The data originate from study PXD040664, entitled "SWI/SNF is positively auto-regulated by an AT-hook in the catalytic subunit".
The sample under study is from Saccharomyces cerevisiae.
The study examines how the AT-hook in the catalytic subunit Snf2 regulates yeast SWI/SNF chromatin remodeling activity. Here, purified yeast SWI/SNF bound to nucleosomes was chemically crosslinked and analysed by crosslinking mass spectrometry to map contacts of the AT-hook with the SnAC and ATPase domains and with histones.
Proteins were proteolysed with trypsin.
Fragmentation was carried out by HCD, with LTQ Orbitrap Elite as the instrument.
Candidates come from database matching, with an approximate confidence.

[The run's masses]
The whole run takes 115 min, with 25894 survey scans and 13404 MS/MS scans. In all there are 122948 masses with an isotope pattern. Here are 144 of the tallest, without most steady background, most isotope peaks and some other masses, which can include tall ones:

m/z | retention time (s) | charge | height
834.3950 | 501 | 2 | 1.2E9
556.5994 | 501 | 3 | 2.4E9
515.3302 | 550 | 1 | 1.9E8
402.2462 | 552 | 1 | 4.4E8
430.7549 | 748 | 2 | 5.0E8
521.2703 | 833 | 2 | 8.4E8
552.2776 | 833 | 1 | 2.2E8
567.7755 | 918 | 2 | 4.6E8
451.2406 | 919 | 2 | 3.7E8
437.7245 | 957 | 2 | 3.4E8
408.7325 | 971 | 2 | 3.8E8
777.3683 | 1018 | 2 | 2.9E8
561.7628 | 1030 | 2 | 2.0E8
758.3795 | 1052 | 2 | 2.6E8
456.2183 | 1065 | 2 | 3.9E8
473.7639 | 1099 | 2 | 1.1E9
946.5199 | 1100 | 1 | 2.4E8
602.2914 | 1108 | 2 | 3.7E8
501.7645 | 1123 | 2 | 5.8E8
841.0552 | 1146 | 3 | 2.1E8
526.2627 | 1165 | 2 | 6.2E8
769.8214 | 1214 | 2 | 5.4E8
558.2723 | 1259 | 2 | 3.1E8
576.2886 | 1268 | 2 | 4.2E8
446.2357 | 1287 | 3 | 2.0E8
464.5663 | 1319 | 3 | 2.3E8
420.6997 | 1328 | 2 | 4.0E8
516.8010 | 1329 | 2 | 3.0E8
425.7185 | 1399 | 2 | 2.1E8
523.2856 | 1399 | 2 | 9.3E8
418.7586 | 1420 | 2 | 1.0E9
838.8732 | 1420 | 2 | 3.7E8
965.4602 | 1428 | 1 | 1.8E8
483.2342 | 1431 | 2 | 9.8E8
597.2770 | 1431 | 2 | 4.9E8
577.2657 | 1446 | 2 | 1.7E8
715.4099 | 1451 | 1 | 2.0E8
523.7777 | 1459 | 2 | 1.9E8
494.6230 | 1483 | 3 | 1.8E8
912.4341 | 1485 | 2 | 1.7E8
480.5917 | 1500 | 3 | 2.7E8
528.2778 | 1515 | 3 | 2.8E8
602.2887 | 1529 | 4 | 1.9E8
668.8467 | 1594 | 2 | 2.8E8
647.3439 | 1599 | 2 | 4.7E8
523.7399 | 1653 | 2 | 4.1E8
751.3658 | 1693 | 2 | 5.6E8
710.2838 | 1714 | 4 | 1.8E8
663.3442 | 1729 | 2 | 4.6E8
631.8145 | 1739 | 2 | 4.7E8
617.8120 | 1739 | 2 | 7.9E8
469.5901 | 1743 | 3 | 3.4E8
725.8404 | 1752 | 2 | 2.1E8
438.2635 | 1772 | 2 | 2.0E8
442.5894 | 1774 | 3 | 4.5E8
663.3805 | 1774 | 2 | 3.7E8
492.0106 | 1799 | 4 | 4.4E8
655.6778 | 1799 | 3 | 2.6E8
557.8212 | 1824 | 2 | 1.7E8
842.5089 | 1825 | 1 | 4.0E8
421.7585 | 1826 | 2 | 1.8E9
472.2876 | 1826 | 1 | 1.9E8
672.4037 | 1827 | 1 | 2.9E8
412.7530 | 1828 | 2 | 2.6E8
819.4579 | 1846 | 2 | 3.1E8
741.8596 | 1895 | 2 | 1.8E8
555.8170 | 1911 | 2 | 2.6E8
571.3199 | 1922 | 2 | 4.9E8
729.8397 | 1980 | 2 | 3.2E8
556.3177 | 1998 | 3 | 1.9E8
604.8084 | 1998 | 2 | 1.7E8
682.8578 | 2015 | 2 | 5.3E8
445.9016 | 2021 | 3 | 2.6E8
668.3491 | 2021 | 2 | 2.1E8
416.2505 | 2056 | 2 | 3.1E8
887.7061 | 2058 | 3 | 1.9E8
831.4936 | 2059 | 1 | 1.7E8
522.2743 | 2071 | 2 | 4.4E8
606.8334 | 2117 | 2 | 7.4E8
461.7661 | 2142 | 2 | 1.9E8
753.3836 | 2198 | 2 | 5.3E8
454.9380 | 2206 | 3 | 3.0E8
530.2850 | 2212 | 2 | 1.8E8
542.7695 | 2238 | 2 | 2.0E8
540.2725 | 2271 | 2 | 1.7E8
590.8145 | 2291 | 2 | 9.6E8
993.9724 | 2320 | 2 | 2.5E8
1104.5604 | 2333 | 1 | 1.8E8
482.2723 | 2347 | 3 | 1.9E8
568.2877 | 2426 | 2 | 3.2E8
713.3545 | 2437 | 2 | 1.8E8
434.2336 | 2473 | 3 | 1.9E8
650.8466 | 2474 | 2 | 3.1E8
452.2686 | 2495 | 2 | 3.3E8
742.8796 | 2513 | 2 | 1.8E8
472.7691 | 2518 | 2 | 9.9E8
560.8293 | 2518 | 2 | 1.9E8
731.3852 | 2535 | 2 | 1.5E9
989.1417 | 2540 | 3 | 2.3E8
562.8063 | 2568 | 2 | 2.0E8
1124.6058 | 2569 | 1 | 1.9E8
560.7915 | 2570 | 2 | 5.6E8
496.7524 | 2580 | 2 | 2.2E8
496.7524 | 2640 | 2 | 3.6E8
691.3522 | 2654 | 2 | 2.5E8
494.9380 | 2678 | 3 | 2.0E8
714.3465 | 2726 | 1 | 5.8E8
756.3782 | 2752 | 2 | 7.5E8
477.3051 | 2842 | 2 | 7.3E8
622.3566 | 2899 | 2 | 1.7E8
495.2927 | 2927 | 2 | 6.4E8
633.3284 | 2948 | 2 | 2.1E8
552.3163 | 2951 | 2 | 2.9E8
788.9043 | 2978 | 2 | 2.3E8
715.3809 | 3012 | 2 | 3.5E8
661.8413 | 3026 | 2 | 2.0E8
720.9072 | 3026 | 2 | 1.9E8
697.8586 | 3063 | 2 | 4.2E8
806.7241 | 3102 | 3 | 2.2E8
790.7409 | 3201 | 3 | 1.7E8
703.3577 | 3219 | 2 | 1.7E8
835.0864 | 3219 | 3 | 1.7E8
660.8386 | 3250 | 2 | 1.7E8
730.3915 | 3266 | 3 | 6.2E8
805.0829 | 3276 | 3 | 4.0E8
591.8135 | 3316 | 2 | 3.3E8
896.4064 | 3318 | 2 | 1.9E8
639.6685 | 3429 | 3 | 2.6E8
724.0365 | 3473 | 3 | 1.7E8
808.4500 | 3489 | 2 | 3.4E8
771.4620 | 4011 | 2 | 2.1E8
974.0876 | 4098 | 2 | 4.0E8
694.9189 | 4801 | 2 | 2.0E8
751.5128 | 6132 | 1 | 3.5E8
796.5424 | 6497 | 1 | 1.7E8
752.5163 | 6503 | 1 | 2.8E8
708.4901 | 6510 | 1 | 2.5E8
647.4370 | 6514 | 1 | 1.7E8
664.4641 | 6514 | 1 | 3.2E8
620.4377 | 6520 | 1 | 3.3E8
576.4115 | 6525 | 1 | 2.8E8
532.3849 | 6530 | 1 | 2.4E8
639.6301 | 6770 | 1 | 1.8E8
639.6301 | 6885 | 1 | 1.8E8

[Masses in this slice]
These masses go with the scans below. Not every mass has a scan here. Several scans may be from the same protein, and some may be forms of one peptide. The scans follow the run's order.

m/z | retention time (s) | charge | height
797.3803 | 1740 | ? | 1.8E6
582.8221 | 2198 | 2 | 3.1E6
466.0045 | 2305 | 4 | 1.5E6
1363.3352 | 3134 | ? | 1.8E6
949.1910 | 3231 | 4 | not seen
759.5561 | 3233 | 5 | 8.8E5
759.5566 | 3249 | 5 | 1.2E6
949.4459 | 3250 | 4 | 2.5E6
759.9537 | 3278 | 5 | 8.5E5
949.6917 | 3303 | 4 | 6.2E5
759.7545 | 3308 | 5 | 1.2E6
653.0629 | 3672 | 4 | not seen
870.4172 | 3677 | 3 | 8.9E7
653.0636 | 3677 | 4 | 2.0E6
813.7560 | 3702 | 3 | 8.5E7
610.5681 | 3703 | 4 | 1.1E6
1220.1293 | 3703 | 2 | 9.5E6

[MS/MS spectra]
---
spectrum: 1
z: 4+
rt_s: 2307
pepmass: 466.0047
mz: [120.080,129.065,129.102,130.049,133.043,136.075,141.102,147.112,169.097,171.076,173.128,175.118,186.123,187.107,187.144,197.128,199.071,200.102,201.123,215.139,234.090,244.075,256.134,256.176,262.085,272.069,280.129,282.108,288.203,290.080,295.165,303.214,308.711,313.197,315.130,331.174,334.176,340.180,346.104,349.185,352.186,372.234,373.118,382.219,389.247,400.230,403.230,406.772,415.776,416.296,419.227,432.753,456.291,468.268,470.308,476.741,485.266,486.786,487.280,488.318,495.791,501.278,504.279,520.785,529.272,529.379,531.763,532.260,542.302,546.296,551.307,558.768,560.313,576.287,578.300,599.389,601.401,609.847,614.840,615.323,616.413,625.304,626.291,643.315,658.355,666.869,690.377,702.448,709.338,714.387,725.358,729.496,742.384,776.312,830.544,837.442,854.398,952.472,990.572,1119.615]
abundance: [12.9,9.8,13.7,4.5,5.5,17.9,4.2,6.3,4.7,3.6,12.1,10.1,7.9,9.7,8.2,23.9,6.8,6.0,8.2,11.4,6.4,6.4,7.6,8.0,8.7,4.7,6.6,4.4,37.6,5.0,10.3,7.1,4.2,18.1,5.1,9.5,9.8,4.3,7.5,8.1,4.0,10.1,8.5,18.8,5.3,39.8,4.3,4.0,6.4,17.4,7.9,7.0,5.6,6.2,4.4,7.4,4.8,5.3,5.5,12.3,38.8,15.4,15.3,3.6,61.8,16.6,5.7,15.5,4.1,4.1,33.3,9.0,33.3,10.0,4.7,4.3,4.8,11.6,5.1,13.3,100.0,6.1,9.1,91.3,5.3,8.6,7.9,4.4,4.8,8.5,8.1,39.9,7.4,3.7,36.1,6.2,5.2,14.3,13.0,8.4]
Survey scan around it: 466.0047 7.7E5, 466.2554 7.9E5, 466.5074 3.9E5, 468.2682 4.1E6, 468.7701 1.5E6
Match: RVGSENVEC(cam)TISILRK
ID confidence: 99%
Fragment ions: 147.11: y1 | 303.21: y2 | 416.30: y3 | 529.38: y4 | 616.41: y5 | 308.71: y5++ | 729.50: y6 | 830.54: y7 | 415.78: y7++ | 990.57: y8 | 495.79: y8++ | 1119.62: y9 | 560.31: y9++ | 609.85: y10++ | 666.87: y11++ | 256.18: b2 | 313.20: b3 | 400.23: b4 | 529.27: b5 | 643.32: b6 | 742.38: b7 | 129.10: y1-H2O | 599.39: y5-NH3 | 406.77: y7-H2O++ | 486.79: y8-H2O++ | 487.28: y8-NH3++ | 551.31: y9-H2O++ | 658.36: y11-NH3++ | 120.08: b2-NH3++ | 382.22: b4-H2O | 256.13: b5-H2O++ | 625.30: b6-H2O | 626.29: b6-NH3 | 725.36: b7-NH3 | 854.40: b8-NH3 | 372.23: a4 | 501.28: a5 | 615.32: a6 | 714.39: a7 | 173.13: internal-IS-CO | 187.14: internal-TI-CO | 197.13: internal-TI-H2O | 201.12: internal-IS | 215.14: internal-TI | 234.09: internal-C(cam)T-CO | 244.08: internal-C(cam)T-H2O | 262.09: internal-C(cam)T | 272.07: internal-EC(cam)-H2O | 290.08: internal-EC(cam) | 470.31: internal-SILR | 133.04: imm(C(cam))

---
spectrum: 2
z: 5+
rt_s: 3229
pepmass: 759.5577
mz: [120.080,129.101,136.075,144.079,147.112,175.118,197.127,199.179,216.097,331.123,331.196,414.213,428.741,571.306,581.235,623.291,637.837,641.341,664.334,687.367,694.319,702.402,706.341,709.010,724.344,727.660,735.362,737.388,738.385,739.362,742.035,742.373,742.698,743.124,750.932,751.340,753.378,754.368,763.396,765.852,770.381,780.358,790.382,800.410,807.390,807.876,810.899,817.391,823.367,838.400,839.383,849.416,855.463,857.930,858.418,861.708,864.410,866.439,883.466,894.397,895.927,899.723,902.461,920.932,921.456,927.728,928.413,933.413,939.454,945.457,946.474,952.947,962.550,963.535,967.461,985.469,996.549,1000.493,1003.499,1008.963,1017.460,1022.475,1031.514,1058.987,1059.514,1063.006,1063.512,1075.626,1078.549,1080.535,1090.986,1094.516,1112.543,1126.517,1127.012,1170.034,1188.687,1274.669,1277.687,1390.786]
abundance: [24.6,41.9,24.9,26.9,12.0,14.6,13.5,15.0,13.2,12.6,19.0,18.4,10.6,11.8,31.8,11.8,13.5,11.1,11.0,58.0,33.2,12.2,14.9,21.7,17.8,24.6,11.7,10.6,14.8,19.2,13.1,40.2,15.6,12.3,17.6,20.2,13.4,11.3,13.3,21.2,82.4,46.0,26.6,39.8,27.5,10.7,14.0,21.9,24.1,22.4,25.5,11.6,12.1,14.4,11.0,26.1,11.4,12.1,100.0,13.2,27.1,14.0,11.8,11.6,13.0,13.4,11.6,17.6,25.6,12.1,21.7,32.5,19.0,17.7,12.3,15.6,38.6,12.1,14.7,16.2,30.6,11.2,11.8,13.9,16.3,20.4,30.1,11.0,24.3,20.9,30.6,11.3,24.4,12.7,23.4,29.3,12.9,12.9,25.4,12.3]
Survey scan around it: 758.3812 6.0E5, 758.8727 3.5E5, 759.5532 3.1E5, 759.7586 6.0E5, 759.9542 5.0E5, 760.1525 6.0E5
Match: YIHLNELLTNDESAFENLM(ox)GNRNNHNSNTSTSK
ID confidence: 99%
Fragment ions: 147.11: y1 | 724.34: y7 | 838.40: y8 | 765.85: y14++ | 839.38: y15++ | 895.93: y16++ | 952.95: y17++ | 1017.46: y18++ | 1090.99: y19++ | 727.66: y19+++ | 1126.52: y20++ | 751.34: y20+++ | 1170.03: y21++ | 780.36: y21+++ | 823.37: y22+++ | 861.71: y23+++ | 899.72: y24+++ | 933.41: y25+++ | 414.21: b3 | 641.34: b5 | 770.38: b6 | 883.47: b7 | 996.55: b8 | 807.39: b14++ | 945.46: b16++ | 864.41: b22+++ | 129.10: y1-H2O | 706.34: y7-H2O | 920.93: y17-CH4SO++ | 1008.96: y18-NH3++ | 1058.99: y19-CH4SO++ | 1094.52: y20-CH4SO++ | 866.44: b7-NH3 | 216.10: internal-TN | 331.12: internal-TND | 120.08: imm(F) | 136.08: imm(Y) | 1127.01: y20++ 13C

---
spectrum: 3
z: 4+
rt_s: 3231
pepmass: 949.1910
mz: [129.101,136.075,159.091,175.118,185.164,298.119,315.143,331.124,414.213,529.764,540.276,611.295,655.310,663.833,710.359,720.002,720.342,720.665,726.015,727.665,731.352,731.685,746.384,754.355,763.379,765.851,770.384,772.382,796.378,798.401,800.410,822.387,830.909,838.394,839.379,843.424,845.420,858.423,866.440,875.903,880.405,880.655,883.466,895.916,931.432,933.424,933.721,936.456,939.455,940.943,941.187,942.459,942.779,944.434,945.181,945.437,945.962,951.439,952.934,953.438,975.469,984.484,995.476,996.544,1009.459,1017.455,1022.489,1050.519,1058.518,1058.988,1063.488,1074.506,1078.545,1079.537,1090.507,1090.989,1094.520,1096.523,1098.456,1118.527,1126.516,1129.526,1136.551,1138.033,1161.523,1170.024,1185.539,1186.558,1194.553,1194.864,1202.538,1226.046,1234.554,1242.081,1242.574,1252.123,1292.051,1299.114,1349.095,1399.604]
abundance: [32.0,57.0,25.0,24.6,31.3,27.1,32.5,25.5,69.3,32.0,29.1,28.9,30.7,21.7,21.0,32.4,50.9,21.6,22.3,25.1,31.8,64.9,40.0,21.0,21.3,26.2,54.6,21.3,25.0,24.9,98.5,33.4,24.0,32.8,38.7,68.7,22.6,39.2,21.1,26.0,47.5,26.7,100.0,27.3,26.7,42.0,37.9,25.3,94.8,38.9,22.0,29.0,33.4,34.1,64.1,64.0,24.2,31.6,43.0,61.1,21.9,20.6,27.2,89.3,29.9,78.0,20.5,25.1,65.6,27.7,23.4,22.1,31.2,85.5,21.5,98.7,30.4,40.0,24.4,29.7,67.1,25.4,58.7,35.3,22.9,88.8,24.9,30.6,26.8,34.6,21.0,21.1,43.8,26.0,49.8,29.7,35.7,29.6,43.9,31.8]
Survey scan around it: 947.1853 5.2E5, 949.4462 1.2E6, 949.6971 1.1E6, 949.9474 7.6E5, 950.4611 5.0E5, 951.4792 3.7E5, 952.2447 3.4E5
The same neutral mass as scan 2, in a different charge state and at about the same time. Recurring here: that scan's y16++, y17++, y18++, y19++, y19+++, y20++, y21++ and y25+++.
Match: YIHLNELLTNDESAFENLM(ox)GNRNNHNSNTSTSK
ID confidence: 99%
Fragment ions: 838.39: y8 | 765.85: y14++ | 839.38: y15++ | 895.92: y16++ | 952.93: y17++ | 1017.46: y18++ | 1090.99: y19++ | 727.67: y19+++ | 1126.52: y20++ | 1170.02: y21++ | 1234.55: y22++ | 1292.05: y23++ | 1349.10: y24++ | 1399.60: y25++ | 933.42: y25+++ | 414.21: b3 | 770.38: b6 | 883.47: b7 | 996.54: b8 | 663.83: b11++ | 945.44: b16++ | 129.10: y1-H2O | 1185.54: y11-H2O | 944.43: y17-NH3++ | 1058.99: y19-CH4SO++ | 1161.52: y21-NH3++ | 1226.05: y22-NH3++ | 866.44: b7-NH3 | 798.40: b14-H2O++ | 936.46: b16-H2O++ | 1050.52: b18-NH3++ | 331.12: internal-TND | 136.08: imm(Y) | 953.44: y17++ 13C

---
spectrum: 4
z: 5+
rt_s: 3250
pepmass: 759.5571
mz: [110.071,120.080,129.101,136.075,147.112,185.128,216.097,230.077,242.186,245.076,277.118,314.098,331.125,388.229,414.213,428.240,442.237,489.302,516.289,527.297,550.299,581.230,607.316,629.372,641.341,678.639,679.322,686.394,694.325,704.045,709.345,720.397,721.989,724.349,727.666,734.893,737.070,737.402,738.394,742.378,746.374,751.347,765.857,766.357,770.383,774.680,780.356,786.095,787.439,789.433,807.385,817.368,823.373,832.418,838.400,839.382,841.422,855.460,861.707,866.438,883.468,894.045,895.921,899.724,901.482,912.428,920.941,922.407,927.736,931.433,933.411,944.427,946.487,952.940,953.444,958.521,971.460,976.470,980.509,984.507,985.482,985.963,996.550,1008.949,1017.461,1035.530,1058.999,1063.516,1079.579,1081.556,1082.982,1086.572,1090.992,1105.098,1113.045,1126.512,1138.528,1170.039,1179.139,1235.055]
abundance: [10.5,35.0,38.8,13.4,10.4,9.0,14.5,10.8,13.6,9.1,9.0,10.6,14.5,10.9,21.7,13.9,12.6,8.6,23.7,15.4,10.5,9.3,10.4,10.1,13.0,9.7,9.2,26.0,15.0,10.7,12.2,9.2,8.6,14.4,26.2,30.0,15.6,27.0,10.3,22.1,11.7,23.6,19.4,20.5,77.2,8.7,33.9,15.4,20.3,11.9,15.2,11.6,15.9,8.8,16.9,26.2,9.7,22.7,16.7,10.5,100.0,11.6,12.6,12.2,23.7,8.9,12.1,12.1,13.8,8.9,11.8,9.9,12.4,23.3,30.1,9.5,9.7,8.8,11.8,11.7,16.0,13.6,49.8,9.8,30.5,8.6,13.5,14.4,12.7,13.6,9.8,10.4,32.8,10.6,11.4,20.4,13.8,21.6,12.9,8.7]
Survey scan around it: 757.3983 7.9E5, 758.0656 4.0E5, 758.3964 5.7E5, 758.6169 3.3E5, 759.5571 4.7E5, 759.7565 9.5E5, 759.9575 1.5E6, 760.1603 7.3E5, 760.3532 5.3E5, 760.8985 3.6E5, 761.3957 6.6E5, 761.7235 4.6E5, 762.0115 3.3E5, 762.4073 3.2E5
Same precursor as scan 2 and at about the same time. Recurring here: that scan's y20++, y20+++, y21++, y21+++, y22+++, y23+++, y24+++ and y25+++.
Match: YIHLNELLTNDESAFENLM(ox)GNRNNHNSNTSTSK
ID confidence: 99%
Fragment ions: 147.11: y1 | 724.35: y7 | 838.40: y8 | 765.86: y14++ | 839.38: y15++ | 895.92: y16++ | 952.94: y17++ | 1017.46: y18++ | 678.64: y18+++ | 1090.99: y19++ | 727.67: y19+++ | 1126.51: y20++ | 751.35: y20+++ | 1170.04: y21++ | 780.36: y21+++ | 823.37: y22+++ | 861.71: y23+++ | 899.72: y24+++ | 933.41: y25+++ | 414.21: b3 | 527.30: b4 | 641.34: b5 | 770.38: b6 | 883.47: b7 | 442.24: b7++ | 996.55: b8 | 807.39: b14++ | 1059.00: b18++ | 129.10: y1-H2O | 920.94: y17-CH4SO++ | 944.43: y17-NH3++ | 1008.95: y18-NH3++ | 866.44: b7-NH3 | 1079.58: b9-H2O | 216.10: internal-TN | 230.08: internal-ND | 245.08: internal-DE | 277.12: internal-FE | 331.13: internal-TND | 110.07: imm(H) | 120.08: imm(F) | 136.08: imm(Y) | 766.36: y14++ 13C | 953.44: y17++ 13C

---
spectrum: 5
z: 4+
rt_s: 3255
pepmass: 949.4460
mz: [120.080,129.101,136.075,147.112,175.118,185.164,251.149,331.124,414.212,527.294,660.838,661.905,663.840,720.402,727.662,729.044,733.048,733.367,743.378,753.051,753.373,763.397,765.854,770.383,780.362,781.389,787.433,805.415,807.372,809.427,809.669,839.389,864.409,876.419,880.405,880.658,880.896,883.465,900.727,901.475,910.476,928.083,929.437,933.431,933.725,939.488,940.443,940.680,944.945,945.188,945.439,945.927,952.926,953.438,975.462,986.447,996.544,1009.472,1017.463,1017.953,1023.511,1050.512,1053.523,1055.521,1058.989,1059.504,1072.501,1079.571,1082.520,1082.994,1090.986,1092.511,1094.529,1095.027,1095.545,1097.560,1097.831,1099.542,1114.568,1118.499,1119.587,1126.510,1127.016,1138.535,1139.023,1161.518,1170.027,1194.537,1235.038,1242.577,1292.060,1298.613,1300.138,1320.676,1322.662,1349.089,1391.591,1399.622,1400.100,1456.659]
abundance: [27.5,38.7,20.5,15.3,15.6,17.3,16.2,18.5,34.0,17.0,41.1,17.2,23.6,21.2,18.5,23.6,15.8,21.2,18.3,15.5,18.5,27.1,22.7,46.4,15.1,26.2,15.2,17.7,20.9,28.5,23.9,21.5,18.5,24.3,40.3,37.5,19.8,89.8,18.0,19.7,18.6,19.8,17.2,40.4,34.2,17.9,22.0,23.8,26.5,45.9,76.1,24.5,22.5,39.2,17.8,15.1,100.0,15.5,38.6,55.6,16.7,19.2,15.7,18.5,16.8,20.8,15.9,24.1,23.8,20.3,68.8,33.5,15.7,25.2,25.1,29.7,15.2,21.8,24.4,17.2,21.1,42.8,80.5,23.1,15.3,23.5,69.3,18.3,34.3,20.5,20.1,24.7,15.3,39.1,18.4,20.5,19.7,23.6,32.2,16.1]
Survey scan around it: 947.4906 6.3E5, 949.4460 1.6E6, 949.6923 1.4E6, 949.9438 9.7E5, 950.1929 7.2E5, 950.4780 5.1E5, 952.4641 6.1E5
Match: YIHLNELLTNDESAFENLM(ox)GNRNNHNSNTSTSK picked at isotope +1
ID confidence: 95%
Alternative assignments: YIHLNELLTN(deam)DESAFENLM(ox)GNRNNHNSNTSTSK, probability 5%
Fragment ions for the first candidate: 147.11: y1 | 975.46: y9 | 765.85: y14++ | 952.93: y17++ | 1017.46: y18++ | 1090.99: y19++ | 727.66: y19+++ | 1126.51: y20++ | 1170.03: y21++ | 780.36: y21+++ | 1292.06: y23++ | 1349.09: y24++ | 1399.62: y25++ | 414.21: b3 | 527.29: b4 | 770.38: b6 | 883.47: b7 | 996.54: b8 | 663.84: b11++ | 945.44: b16++ | 864.41: b22+++ | 940.44: b24+++ | 129.10: y1-H2O | 1456.66: y13-NH3 | 1058.99: y19-CH4SO++ | 1161.52: y21-NH3++ | 1079.57: b9-H2O | 1050.51: b18-NH3++ | 944.95: parent-NH3++++ | 331.12: internal-TND | 120.08: imm(F) | 136.08: imm(Y) | 945.19: parent-NH3++++ 13C | 1127.02: y20++ 13C

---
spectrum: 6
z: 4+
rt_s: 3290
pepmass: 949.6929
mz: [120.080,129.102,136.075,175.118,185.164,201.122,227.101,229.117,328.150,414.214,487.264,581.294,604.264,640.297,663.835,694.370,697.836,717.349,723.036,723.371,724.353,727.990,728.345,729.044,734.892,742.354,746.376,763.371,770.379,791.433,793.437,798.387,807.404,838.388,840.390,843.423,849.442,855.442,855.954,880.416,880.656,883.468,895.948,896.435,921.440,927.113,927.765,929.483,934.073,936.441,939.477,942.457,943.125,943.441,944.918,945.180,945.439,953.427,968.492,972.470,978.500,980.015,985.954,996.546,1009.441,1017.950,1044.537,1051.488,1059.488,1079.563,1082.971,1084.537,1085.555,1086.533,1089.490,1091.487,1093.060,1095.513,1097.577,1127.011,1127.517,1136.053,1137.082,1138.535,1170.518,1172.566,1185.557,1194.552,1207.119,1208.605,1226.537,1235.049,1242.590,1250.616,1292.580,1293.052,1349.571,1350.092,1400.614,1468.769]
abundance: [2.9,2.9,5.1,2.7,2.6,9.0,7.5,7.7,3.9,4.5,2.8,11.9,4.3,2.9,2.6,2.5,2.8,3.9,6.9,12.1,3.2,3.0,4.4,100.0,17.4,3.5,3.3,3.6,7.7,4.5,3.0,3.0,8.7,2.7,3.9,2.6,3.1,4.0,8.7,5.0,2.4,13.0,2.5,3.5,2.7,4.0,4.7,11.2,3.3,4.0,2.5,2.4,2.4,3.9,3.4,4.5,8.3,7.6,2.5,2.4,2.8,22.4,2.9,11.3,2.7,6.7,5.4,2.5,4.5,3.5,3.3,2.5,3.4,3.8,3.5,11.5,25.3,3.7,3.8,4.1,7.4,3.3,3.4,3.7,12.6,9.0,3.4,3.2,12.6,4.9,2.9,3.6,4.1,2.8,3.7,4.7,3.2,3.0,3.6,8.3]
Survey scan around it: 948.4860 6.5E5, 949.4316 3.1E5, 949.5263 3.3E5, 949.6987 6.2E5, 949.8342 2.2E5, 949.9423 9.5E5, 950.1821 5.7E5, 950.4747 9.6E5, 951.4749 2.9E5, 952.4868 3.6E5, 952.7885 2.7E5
Match: YIHLNELLTNDESAFENLM(ox)GN(deam)RNNHNSNTSTSK picked at isotope +1
ID confidence: 90%
Fragment ions: 724.35: y7 | 838.39: y8 | 1089.49: y10 | 953.43: y17++ | 1017.95: y18++ | 1091.49: y19++ | 727.99: y19+++ | 1127.01: y20++ | 1170.52: y21++ | 1235.05: y22++ | 1349.57: y24++ | 414.21: b3 | 770.38: b6 | 883.47: b7 | 996.55: b8 | 1097.58: b9 | 663.84: b11++ | 728.35: b12++ | 807.40: b14++ | 945.44: b16++ | 129.10: y1-H2O | 985.95: y18-CH4SO++ | 1009.44: y18-NH3++ | 1059.49: y19-CH4SO++ | 1082.97: y19-NH3++ | 1226.54: y22-NH3++ | 763.37: b13-NH3++ | 798.39: b14-H2O++ | 936.44: b16-H2O++ | 944.92: parent-H2O++++ | 945.18: parent-NH3++++ | 120.08: imm(F) | 136.08: imm(Y) | 1127.52: y20++ 13C

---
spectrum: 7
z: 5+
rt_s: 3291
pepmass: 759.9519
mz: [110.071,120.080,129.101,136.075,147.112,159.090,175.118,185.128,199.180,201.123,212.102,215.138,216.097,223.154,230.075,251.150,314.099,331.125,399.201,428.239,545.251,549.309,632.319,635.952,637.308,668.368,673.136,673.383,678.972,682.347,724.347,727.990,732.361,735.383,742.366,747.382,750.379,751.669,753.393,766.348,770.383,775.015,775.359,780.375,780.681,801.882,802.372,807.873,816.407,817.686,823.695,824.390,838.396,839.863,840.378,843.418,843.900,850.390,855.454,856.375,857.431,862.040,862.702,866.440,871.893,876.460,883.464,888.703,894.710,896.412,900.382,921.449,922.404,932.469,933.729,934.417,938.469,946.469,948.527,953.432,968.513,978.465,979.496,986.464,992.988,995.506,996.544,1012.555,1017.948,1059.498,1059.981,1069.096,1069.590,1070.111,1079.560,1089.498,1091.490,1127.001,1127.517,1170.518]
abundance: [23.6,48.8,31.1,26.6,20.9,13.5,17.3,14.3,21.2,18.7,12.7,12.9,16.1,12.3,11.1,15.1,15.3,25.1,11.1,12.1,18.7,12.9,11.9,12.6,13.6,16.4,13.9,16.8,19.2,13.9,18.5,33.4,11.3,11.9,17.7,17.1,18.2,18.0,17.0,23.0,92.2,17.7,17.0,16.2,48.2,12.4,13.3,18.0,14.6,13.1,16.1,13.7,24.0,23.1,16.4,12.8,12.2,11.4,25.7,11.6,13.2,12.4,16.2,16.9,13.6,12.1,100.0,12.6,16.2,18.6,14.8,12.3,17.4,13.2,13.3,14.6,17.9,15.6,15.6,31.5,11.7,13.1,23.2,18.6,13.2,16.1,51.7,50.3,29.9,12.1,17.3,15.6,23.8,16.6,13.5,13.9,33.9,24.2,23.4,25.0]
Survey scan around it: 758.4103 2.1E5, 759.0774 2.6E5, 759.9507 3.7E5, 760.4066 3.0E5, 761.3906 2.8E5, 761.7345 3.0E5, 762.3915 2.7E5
Match: YIHLNELLTNDESAFENLM(ox)GNRN(deam)NHNSNTSTSK picked at isotope +1
ID confidence: 45%
Alternative assignments: YIHLNELLTN(deam)DESAFENLM(ox)GNRN(deam)NHNSNTSTSK, probability 20%; YIHLNELLTN(deam)DESAFENLM(ox)GN(deam)RNNHNSNTSTSK, probability 10%; YIHLNELLTN(deam)DESAFENLM(ox)GNRNN(deam)HNSNTSTSK, probability 10%
Fragment ions for the first candidate: 147.11: y1 | 637.31: y6 | 724.35: y7 | 838.40: y8 | 1089.50: y10 | 545.25: y10++ | 766.35: y14++ | 839.86: y15++ | 896.41: y16++ | 953.43: y17++ | 635.95: y17+++ | 1017.95: y18++ | 678.97: y18+++ | 1091.49: y19++ | 727.99: y19+++ | 1127.00: y20++ | 751.67: y20+++ | 1170.52: y21++ | 780.68: y21+++ | 823.70: y22+++ | 862.04: y23+++ | 933.73: y25+++ | 770.38: b6 | 883.46: b7 | 996.54: b8 | 549.31: b9++ | 986.46: b25+++ | 129.10: y1-H2O | 866.44: b7-NH3 | 215.14: internal-LT | 216.10: internal-TN | 223.15: internal-IH-CO | 251.15: internal-IH | 331.13: internal-TND | 110.07: imm(H) | 120.08: imm(F) | 136.08: imm(Y)

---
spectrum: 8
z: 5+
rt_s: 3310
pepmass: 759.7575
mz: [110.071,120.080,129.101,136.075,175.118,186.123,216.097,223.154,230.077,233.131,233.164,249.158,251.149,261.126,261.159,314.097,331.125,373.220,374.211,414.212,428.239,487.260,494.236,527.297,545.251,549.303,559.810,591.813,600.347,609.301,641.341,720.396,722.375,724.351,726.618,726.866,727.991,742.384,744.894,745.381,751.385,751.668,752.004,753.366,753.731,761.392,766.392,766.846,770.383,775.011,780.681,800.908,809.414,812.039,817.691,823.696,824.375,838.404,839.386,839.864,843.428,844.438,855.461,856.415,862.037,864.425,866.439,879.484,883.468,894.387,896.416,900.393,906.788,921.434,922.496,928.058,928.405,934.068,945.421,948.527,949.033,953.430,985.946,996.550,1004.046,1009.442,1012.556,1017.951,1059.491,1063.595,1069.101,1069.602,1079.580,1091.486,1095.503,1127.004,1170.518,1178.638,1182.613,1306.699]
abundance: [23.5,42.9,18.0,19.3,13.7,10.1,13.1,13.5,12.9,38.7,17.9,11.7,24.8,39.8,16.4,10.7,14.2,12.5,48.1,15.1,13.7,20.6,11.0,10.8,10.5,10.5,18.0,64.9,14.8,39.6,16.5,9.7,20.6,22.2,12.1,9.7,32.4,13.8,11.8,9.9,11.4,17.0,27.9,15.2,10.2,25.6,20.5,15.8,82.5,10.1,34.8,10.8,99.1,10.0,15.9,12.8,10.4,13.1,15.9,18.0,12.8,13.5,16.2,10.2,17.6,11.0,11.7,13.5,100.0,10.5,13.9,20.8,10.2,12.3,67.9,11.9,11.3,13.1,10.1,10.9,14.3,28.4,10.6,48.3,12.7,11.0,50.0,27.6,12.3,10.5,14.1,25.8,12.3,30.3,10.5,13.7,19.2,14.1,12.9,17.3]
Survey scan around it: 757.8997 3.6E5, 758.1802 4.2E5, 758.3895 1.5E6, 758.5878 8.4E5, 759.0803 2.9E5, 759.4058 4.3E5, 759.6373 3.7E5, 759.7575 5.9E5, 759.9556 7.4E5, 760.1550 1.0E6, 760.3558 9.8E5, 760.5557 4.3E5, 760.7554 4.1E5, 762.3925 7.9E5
Match: YIHLNELLTNDESAFENLM(ox)GNRN(deam)NHNSNTSTSK
ID confidence: 40%
Alternative assignments: YIHLNELLTNDESAFENLM(ox)GN(deam)RNNHNSNTSTSK, probability 25%; YIHLNELLTNDESAFENLM(ox)GNRNNHN(deam)SNTSTSK, probability 20%; YIHLNELLTNDESAFENLM(ox)GNRNN(deam)HNSNTSTSK, probability 10%
Fragment ions for the first candidate: 724.35: y7 | 545.25: y10++ | 839.86: y15++ | 896.42: y16++ | 953.43: y17++ | 1017.95: y18++ | 1091.49: y19++ | 727.99: y19+++ | 1127.00: y20++ | 751.67: y20+++ | 1170.52: y21++ | 780.68: y21+++ | 823.70: y22+++ | 862.04: y23+++ | 414.21: b3 | 527.30: b4 | 641.34: b5 | 770.38: b6 | 883.47: b7 | 996.55: b8 | 549.30: b9++ | 129.10: y1-H2O | 921.43: y17-CH4SO++ | 985.95: y18-CH4SO++ | 1009.44: y18-NH3++ | 1059.49: y19-CH4SO++ | 866.44: b7-NH3 | 1079.58: b9-H2O | 249.16: a2 | 742.38: a6 | 331.13: internal-TND | 494.24: internal-HLNE | 110.07: imm(H) | 120.08: imm(F) | 136.08: imm(Y) | 752.00: y20+++ 13C

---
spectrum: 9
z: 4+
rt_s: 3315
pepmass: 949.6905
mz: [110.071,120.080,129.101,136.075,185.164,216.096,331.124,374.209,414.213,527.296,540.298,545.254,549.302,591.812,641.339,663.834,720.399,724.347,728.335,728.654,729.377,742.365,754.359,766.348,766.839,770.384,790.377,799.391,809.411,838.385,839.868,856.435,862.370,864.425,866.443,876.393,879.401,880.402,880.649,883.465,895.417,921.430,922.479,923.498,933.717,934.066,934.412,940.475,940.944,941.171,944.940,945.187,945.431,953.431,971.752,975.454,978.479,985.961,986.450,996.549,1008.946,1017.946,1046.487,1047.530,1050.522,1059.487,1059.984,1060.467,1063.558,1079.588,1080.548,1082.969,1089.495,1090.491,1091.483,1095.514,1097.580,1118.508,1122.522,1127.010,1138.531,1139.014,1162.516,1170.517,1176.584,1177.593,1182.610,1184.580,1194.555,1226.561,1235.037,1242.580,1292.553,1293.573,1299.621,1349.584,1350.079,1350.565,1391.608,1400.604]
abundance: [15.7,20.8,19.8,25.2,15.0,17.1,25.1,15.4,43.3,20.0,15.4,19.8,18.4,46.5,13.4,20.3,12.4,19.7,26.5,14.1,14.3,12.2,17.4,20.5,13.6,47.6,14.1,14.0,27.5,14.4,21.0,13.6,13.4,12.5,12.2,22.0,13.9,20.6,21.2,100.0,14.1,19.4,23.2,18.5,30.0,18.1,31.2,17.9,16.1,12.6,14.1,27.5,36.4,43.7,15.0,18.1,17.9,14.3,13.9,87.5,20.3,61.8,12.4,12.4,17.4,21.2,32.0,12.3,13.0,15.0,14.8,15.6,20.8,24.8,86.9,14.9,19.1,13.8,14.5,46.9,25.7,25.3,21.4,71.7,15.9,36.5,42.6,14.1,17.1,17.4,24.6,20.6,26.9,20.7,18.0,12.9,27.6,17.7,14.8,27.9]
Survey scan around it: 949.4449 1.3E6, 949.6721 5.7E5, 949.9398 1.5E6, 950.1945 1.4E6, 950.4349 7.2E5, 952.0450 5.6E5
Match: YIHLNELLTNDESAFENLM(ox)GN(deam)RNNHNSNTSTSK picked at isotope +1
ID confidence: 75%
Alternative assignments: YIHLNELLTN(deam)DESAFENLM(ox)GNRN(deam)NHNSNTSTSK, probability 5%
Fragment ions for the first candidate: 724.35: y7 | 838.39: y8 | 975.45: y9 | 1089.50: y10 | 545.25: y10++ | 766.35: y14++ | 839.87: y15++ | 953.43: y17++ | 1017.95: y18++ | 1091.48: y19++ | 1127.01: y20++ | 1170.52: y21++ | 1235.04: y22++ | 1292.55: y23++ | 1349.58: y24++ | 933.72: y25+++ | 880.40: y31++++ | 414.21: b3 | 527.30: b4 | 641.34: b5 | 770.38: b6 | 883.47: b7 | 996.55: b8 | 1097.58: b9 | 549.30: b9++ | 663.83: b11++ | 945.43: b16++ | 986.45: b25+++ | 129.10: y1-H2O | 921.43: y17-CH4SO++ | 1008.95: y18-H2O++ | 1059.49: y19-CH4SO++ | 1082.97: y19-NH3++ | 1118.51: y20-NH3++ | 1391.61: y25-NH3++ | 866.44: b7-NH3 | 1079.59: b9-H2O | 540.30: b9-H2O++ | 944.94: parent-H2O++++ | 945.19: parent-NH3++++ | 216.10: internal-TN | 331.12: internal-TND | 110.07: imm(H) | 120.08: imm(F) | 136.08: imm(Y) | 880.65: y31++++ 13C | 1059.98: y19-CH4SO++ 13C | 1090.49: y10 13C | 1350.08: y24++ 13C

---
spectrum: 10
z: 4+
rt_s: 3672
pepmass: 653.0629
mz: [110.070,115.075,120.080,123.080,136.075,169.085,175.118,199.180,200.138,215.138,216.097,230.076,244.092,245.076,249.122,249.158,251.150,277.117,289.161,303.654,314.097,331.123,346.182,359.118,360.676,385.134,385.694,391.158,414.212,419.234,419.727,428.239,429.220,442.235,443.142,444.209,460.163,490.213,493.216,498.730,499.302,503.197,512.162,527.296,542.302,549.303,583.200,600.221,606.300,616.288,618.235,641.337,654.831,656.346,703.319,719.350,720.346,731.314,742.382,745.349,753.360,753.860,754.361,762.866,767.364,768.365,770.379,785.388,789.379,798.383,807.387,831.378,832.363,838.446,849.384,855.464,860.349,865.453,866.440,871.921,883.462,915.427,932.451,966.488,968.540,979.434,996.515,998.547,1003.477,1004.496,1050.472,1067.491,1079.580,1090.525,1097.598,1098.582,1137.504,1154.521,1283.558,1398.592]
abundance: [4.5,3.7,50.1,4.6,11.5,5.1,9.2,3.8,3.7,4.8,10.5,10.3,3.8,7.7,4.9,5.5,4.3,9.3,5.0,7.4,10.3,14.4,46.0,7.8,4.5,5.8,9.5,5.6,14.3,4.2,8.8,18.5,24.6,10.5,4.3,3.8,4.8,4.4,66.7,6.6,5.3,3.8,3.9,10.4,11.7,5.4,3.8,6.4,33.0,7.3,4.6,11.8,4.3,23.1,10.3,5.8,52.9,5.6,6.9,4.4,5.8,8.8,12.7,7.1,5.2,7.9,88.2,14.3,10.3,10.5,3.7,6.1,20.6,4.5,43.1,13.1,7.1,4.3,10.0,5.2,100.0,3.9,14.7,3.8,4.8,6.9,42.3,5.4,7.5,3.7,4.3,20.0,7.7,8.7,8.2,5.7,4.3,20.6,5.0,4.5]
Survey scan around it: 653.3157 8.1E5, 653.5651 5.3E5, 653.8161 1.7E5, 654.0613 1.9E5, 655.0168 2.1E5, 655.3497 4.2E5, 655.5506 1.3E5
Compared with scan 3, the neutral mass is about 1184.51 Da lighter. The peaks in common include that scan's b3, b6 and b7. Moved by the same mass, divided by the ion's charge: scan 3's y16++ to 303.65 (y5++ here), y17++ to 360.68 (y6++ here), y19++ to 498.73 (y8++ here).
Match: YIHLNELLTNDESAFENLM(ox)GNR
ID confidence: 99%
Fragment ions: 175.12: y1 | 289.16: y2 | 346.18: y3 | 493.22: y4 | 606.30: y5 | 303.65: y5++ | 720.35: y6 | 360.68: y6++ | 849.38: y7 | 498.73: y8++ | 1067.49: y9 | 1154.52: y10 | 1283.56: y11 | 1398.59: y12 | 414.21: b3 | 527.30: b4 | 641.34: b5 | 770.38: b6 | 385.69: b6++ | 883.46: b7 | 442.24: b7++ | 1097.60: b9 | 549.30: b9++ | 807.39: b14++ | 429.22: y4-CH4SO | 542.30: y5-CH4SO | 656.35: y6-CH4SO | 703.32: y6-NH3 | 785.39: y7-CH4SO | 831.38: y7-H2O | 832.36: y7-NH3 | 932.45: y8-CH4SO | 979.43: y8-NH3 | 490.21: y8-NH3++ | 1050.47: y9-NH3 | 1090.53: y10-CH4SO | 1137.50: y10-NH3 | 753.36: b6-NH3 | 865.45: b7-H2O | 866.44: b7-NH3 | 1079.58: b9-H2O | 654.83: b11-H2O++ | 719.35: b12-H2O++ | 762.87: b13-H2O++ | 798.38: b14-H2O++ | 871.92: b15-H2O++ | 249.16: a2 | 499.30: a4 | 742.38: a6 | 855.46: a7 | 215.14: internal-LT | 216.10: internal-TN | 230.08: internal-ND | 244.09: internal-NE | 245.08: internal-DE | 249.12: internal-FE-CO | 251.15: internal-IH | 277.12: internal-FE | 331.12: internal-TND | 359.12: internal-NDE | 391.16: internal-FEN | 444.21: internal-LTND | 460.16: internal-TNDE | 110.07: imm(H) | 120.08: imm(F) | 136.08: imm(Y)

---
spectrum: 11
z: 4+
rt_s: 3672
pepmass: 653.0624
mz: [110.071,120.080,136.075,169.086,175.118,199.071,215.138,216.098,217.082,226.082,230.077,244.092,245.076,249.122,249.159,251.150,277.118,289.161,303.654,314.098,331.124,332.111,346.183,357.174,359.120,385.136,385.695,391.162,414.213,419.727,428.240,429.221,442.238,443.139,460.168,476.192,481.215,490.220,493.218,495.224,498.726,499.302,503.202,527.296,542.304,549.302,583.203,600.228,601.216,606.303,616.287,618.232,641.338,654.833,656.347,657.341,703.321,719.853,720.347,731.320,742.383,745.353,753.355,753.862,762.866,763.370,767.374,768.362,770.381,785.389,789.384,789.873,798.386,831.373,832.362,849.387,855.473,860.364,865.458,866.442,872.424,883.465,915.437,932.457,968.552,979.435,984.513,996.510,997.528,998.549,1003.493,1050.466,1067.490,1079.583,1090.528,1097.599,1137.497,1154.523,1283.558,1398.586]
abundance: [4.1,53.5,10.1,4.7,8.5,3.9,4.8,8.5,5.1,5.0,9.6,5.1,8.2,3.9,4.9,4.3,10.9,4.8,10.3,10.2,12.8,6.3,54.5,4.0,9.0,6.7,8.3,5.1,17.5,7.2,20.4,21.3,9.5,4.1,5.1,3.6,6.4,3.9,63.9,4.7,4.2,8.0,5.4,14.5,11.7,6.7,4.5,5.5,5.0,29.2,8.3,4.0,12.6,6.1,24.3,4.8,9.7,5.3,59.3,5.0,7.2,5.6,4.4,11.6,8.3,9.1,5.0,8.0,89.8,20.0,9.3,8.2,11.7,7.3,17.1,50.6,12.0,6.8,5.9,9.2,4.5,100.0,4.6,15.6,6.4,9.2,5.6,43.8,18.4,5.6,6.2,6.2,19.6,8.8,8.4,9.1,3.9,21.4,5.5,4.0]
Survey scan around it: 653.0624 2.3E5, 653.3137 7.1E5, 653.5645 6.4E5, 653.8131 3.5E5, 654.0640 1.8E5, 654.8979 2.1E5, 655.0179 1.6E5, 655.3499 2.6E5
Same precursor as scan 10 and at about the same time. Recurring here: that scan's y5++, y6, y7, y8++, y9, y10, y11 and y12.
Match: YIHLNELLTNDESAFENLM(ox)GNR
ID confidence: 99%
Fragment ions: 175.12: y1 | 289.16: y2 | 346.18: y3 | 493.22: y4 | 606.30: y5 | 303.65: y5++ | 720.35: y6 | 849.39: y7 | 498.73: y8++ | 1067.49: y9 | 1154.52: y10 | 1283.56: y11 | 1398.59: y12 | 414.21: b3 | 527.30: b4 | 641.34: b5 | 770.38: b6 | 385.70: b6++ | 883.47: b7 | 442.24: b7++ | 1097.60: b9 | 549.30: b9++ | 429.22: y4-CH4SO | 476.19: y4-NH3 | 542.30: y5-CH4SO | 656.35: y6-CH4SO | 703.32: y6-NH3 | 785.39: y7-CH4SO | 831.37: y7-H2O | 832.36: y7-NH3 | 932.46: y8-CH4SO | 979.44: y8-NH3 | 490.22: y8-NH3++ | 1003.49: y9-CH4SO | 1050.47: y9-NH3 | 1090.53: y10-CH4SO | 1137.50: y10-NH3 | 753.36: b6-NH3 | 865.46: b7-H2O | 866.44: b7-NH3 | 1079.58: b9-H2O | 654.83: b11-H2O++ | 762.87: b13-H2O++ | 798.39: b14-H2O++ | 249.16: a2 | 499.30: a4 | 742.38: a6 | 855.47: a7 | 199.07: internal-ES-H2O | 215.14: internal-LT | 216.10: internal-TN | 217.08: internal-ES | 226.08: internal-NE-H2O | 230.08: internal-ND | 244.09: internal-NE | 245.08: internal-DE | 249.12: internal-FE-CO | 251.15: internal-IH | 277.12: internal-FE | 331.12: internal-TND | 357.17: internal-LNE | 359.12: internal-NDE | 391.16: internal-FEN | 460.17: internal-TNDE | 110.07: imm(H) | 120.08: imm(F) | 136.08: imm(Y) | 763.37: b13-H2O++ 13C

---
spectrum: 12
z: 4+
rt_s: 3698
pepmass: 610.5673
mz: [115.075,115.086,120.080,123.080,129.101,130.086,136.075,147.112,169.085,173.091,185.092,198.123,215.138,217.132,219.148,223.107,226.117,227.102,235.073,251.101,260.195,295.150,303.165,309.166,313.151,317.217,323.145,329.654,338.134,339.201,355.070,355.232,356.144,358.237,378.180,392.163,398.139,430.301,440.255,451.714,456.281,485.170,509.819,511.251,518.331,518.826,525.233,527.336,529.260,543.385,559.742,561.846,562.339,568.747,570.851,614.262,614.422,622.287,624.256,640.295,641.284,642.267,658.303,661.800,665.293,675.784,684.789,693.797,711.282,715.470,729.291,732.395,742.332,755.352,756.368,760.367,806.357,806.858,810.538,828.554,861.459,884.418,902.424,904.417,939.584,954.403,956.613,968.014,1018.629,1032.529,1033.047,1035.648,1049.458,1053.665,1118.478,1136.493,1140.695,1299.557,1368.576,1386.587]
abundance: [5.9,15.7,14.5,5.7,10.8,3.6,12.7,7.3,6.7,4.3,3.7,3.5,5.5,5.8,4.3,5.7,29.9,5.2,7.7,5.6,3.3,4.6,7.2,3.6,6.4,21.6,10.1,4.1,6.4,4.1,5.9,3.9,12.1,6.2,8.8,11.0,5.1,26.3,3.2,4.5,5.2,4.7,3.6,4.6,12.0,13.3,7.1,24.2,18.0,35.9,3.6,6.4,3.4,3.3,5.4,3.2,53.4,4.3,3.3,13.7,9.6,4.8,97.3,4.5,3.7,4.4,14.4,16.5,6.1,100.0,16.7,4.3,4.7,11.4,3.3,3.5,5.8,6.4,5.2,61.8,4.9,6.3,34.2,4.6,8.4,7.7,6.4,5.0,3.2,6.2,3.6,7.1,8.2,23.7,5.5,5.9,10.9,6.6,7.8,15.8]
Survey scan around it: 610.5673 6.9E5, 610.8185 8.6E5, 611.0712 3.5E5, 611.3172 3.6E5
Match: KSSPEEPFM(ox)SYSPQLTAIIGLK
ID confidence: 99%
Fragment ions: 147.11: y1 | 260.20: y2 | 317.22: y3 | 430.30: y4 | 543.39: y5 | 614.42: y6 | 715.47: y7 | 358.24: y7++ | 828.55: y8 | 956.61: y9 | 1053.67: y10 | 527.34: y10++ | 1140.70: y11 | 570.85: y11++ | 303.17: b3 | 529.26: b5 | 658.30: b6 | 329.65: b6++ | 755.35: b7 | 378.18: b7++ | 902.42: b8 | 451.71: b8++ | 1049.46: b9 | 525.23: b9++ | 1136.49: b10 | 568.75: b10++ | 1299.56: b11 | 1386.59: b12 | 693.80: b12++ | 806.36: b14++ | 129.10: y1-H2O | 130.09: y1-NH3 | 810.54: y8-H2O | 939.58: y9-NH3 | 1035.65: y10-H2O | 518.33: y10-H2O++ | 518.83: y10-NH3++ | 561.85: y11-H2O++ | 562.34: y11-NH3++ | 198.12: b2-H2O | 511.25: b5-H2O | 640.30: b6-H2O | 884.42: b8-H2O | 1118.48: b10-H2O | 559.74: b10-H2O++ | 1368.58: b12-H2O | 684.79: b12-H2O++ | 904.42: b16-H2O++ | 173.09: internal-TA | 185.09: internal-SP | 215.14: internal-LT | 223.11: internal-SY-CO | 226.12: internal-PQ | 227.10: internal-PE | 235.07: internal-M(ox)S | 251.10: internal-SY | 313.15: internal-SPQ | 338.13: internal-SYS | 339.20: internal-PQL | 355.23: internal-AIIG | 356.14: internal-PEE | 392.16: internal-PFM(ox) | 398.14: internal-M(ox)SY | 485.17: internal-M(ox)SYS | 729.29: internal-PFM(ox)SYS | 120.08: imm(F) | 136.08: imm(Y) | 806.86: b14++ 13C

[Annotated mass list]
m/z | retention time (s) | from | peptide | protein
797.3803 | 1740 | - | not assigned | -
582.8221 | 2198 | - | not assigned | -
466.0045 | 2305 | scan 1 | RVGSENVEC(cam)TISILRK | SNF12
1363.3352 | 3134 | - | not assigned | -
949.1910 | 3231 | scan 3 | YIHLNELLTNDESAFENLM(ox)GNRNNHNSNTSTSK | SNF12
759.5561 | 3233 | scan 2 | YIHLNELLTNDESAFENLM(ox)GNRNNHNSNTSTSK | SNF12
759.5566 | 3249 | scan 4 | YIHLNELLTNDESAFENLM(ox)GNRNNHNSNTSTSK | SNF12
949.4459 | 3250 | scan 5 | YIHLNELLTNDESAFENLM(ox)GNRNNHNSNTSTSK picked at isotope +1 | SNF12
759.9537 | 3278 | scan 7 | YIHLNELLTNDESAFENLM(ox)GNRN(deam)NHNSNTSTSK picked at isotope +1 (modification uncertain) | SNF12
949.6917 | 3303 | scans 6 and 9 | YIHLNELLTNDESAFENLM(ox)GN(deam)RNNHNSNTSTSK picked at isotope +1 | SNF12
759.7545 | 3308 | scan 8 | YIHLNELLTNDESAFENLM(ox)GNRN(deam)NHNSNTSTSK (site uncertain) | SNF12
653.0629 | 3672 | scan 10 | YIHLNELLTNDESAFENLM(ox)GNR | SNF12
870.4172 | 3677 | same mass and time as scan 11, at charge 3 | YIHLNELLTNDESAFENLM(ox)GNR | SNF12
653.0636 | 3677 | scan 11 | YIHLNELLTNDESAFENLM(ox)GNR | SNF12
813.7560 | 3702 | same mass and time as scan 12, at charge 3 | KSSPEEPFM(ox)SYSPQLTAIIGLK | SNF12
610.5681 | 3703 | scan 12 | KSSPEEPFM(ox)SYSPQLTAIIGLK | SNF12
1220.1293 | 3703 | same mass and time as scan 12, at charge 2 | KSSPEEPFM(ox)SYSPQLTAIIGLK | SNF12

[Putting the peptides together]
- Scans 1, 2, 3, 4, 5, 6, 7, 8, 10, 11 and 12: 4 peptides of Transcription regulatory protein SNF12 (SNF12, P53628). These scans cover residues 285-321 and 335-367 of its 566 residues. Scan 9 may belong here too.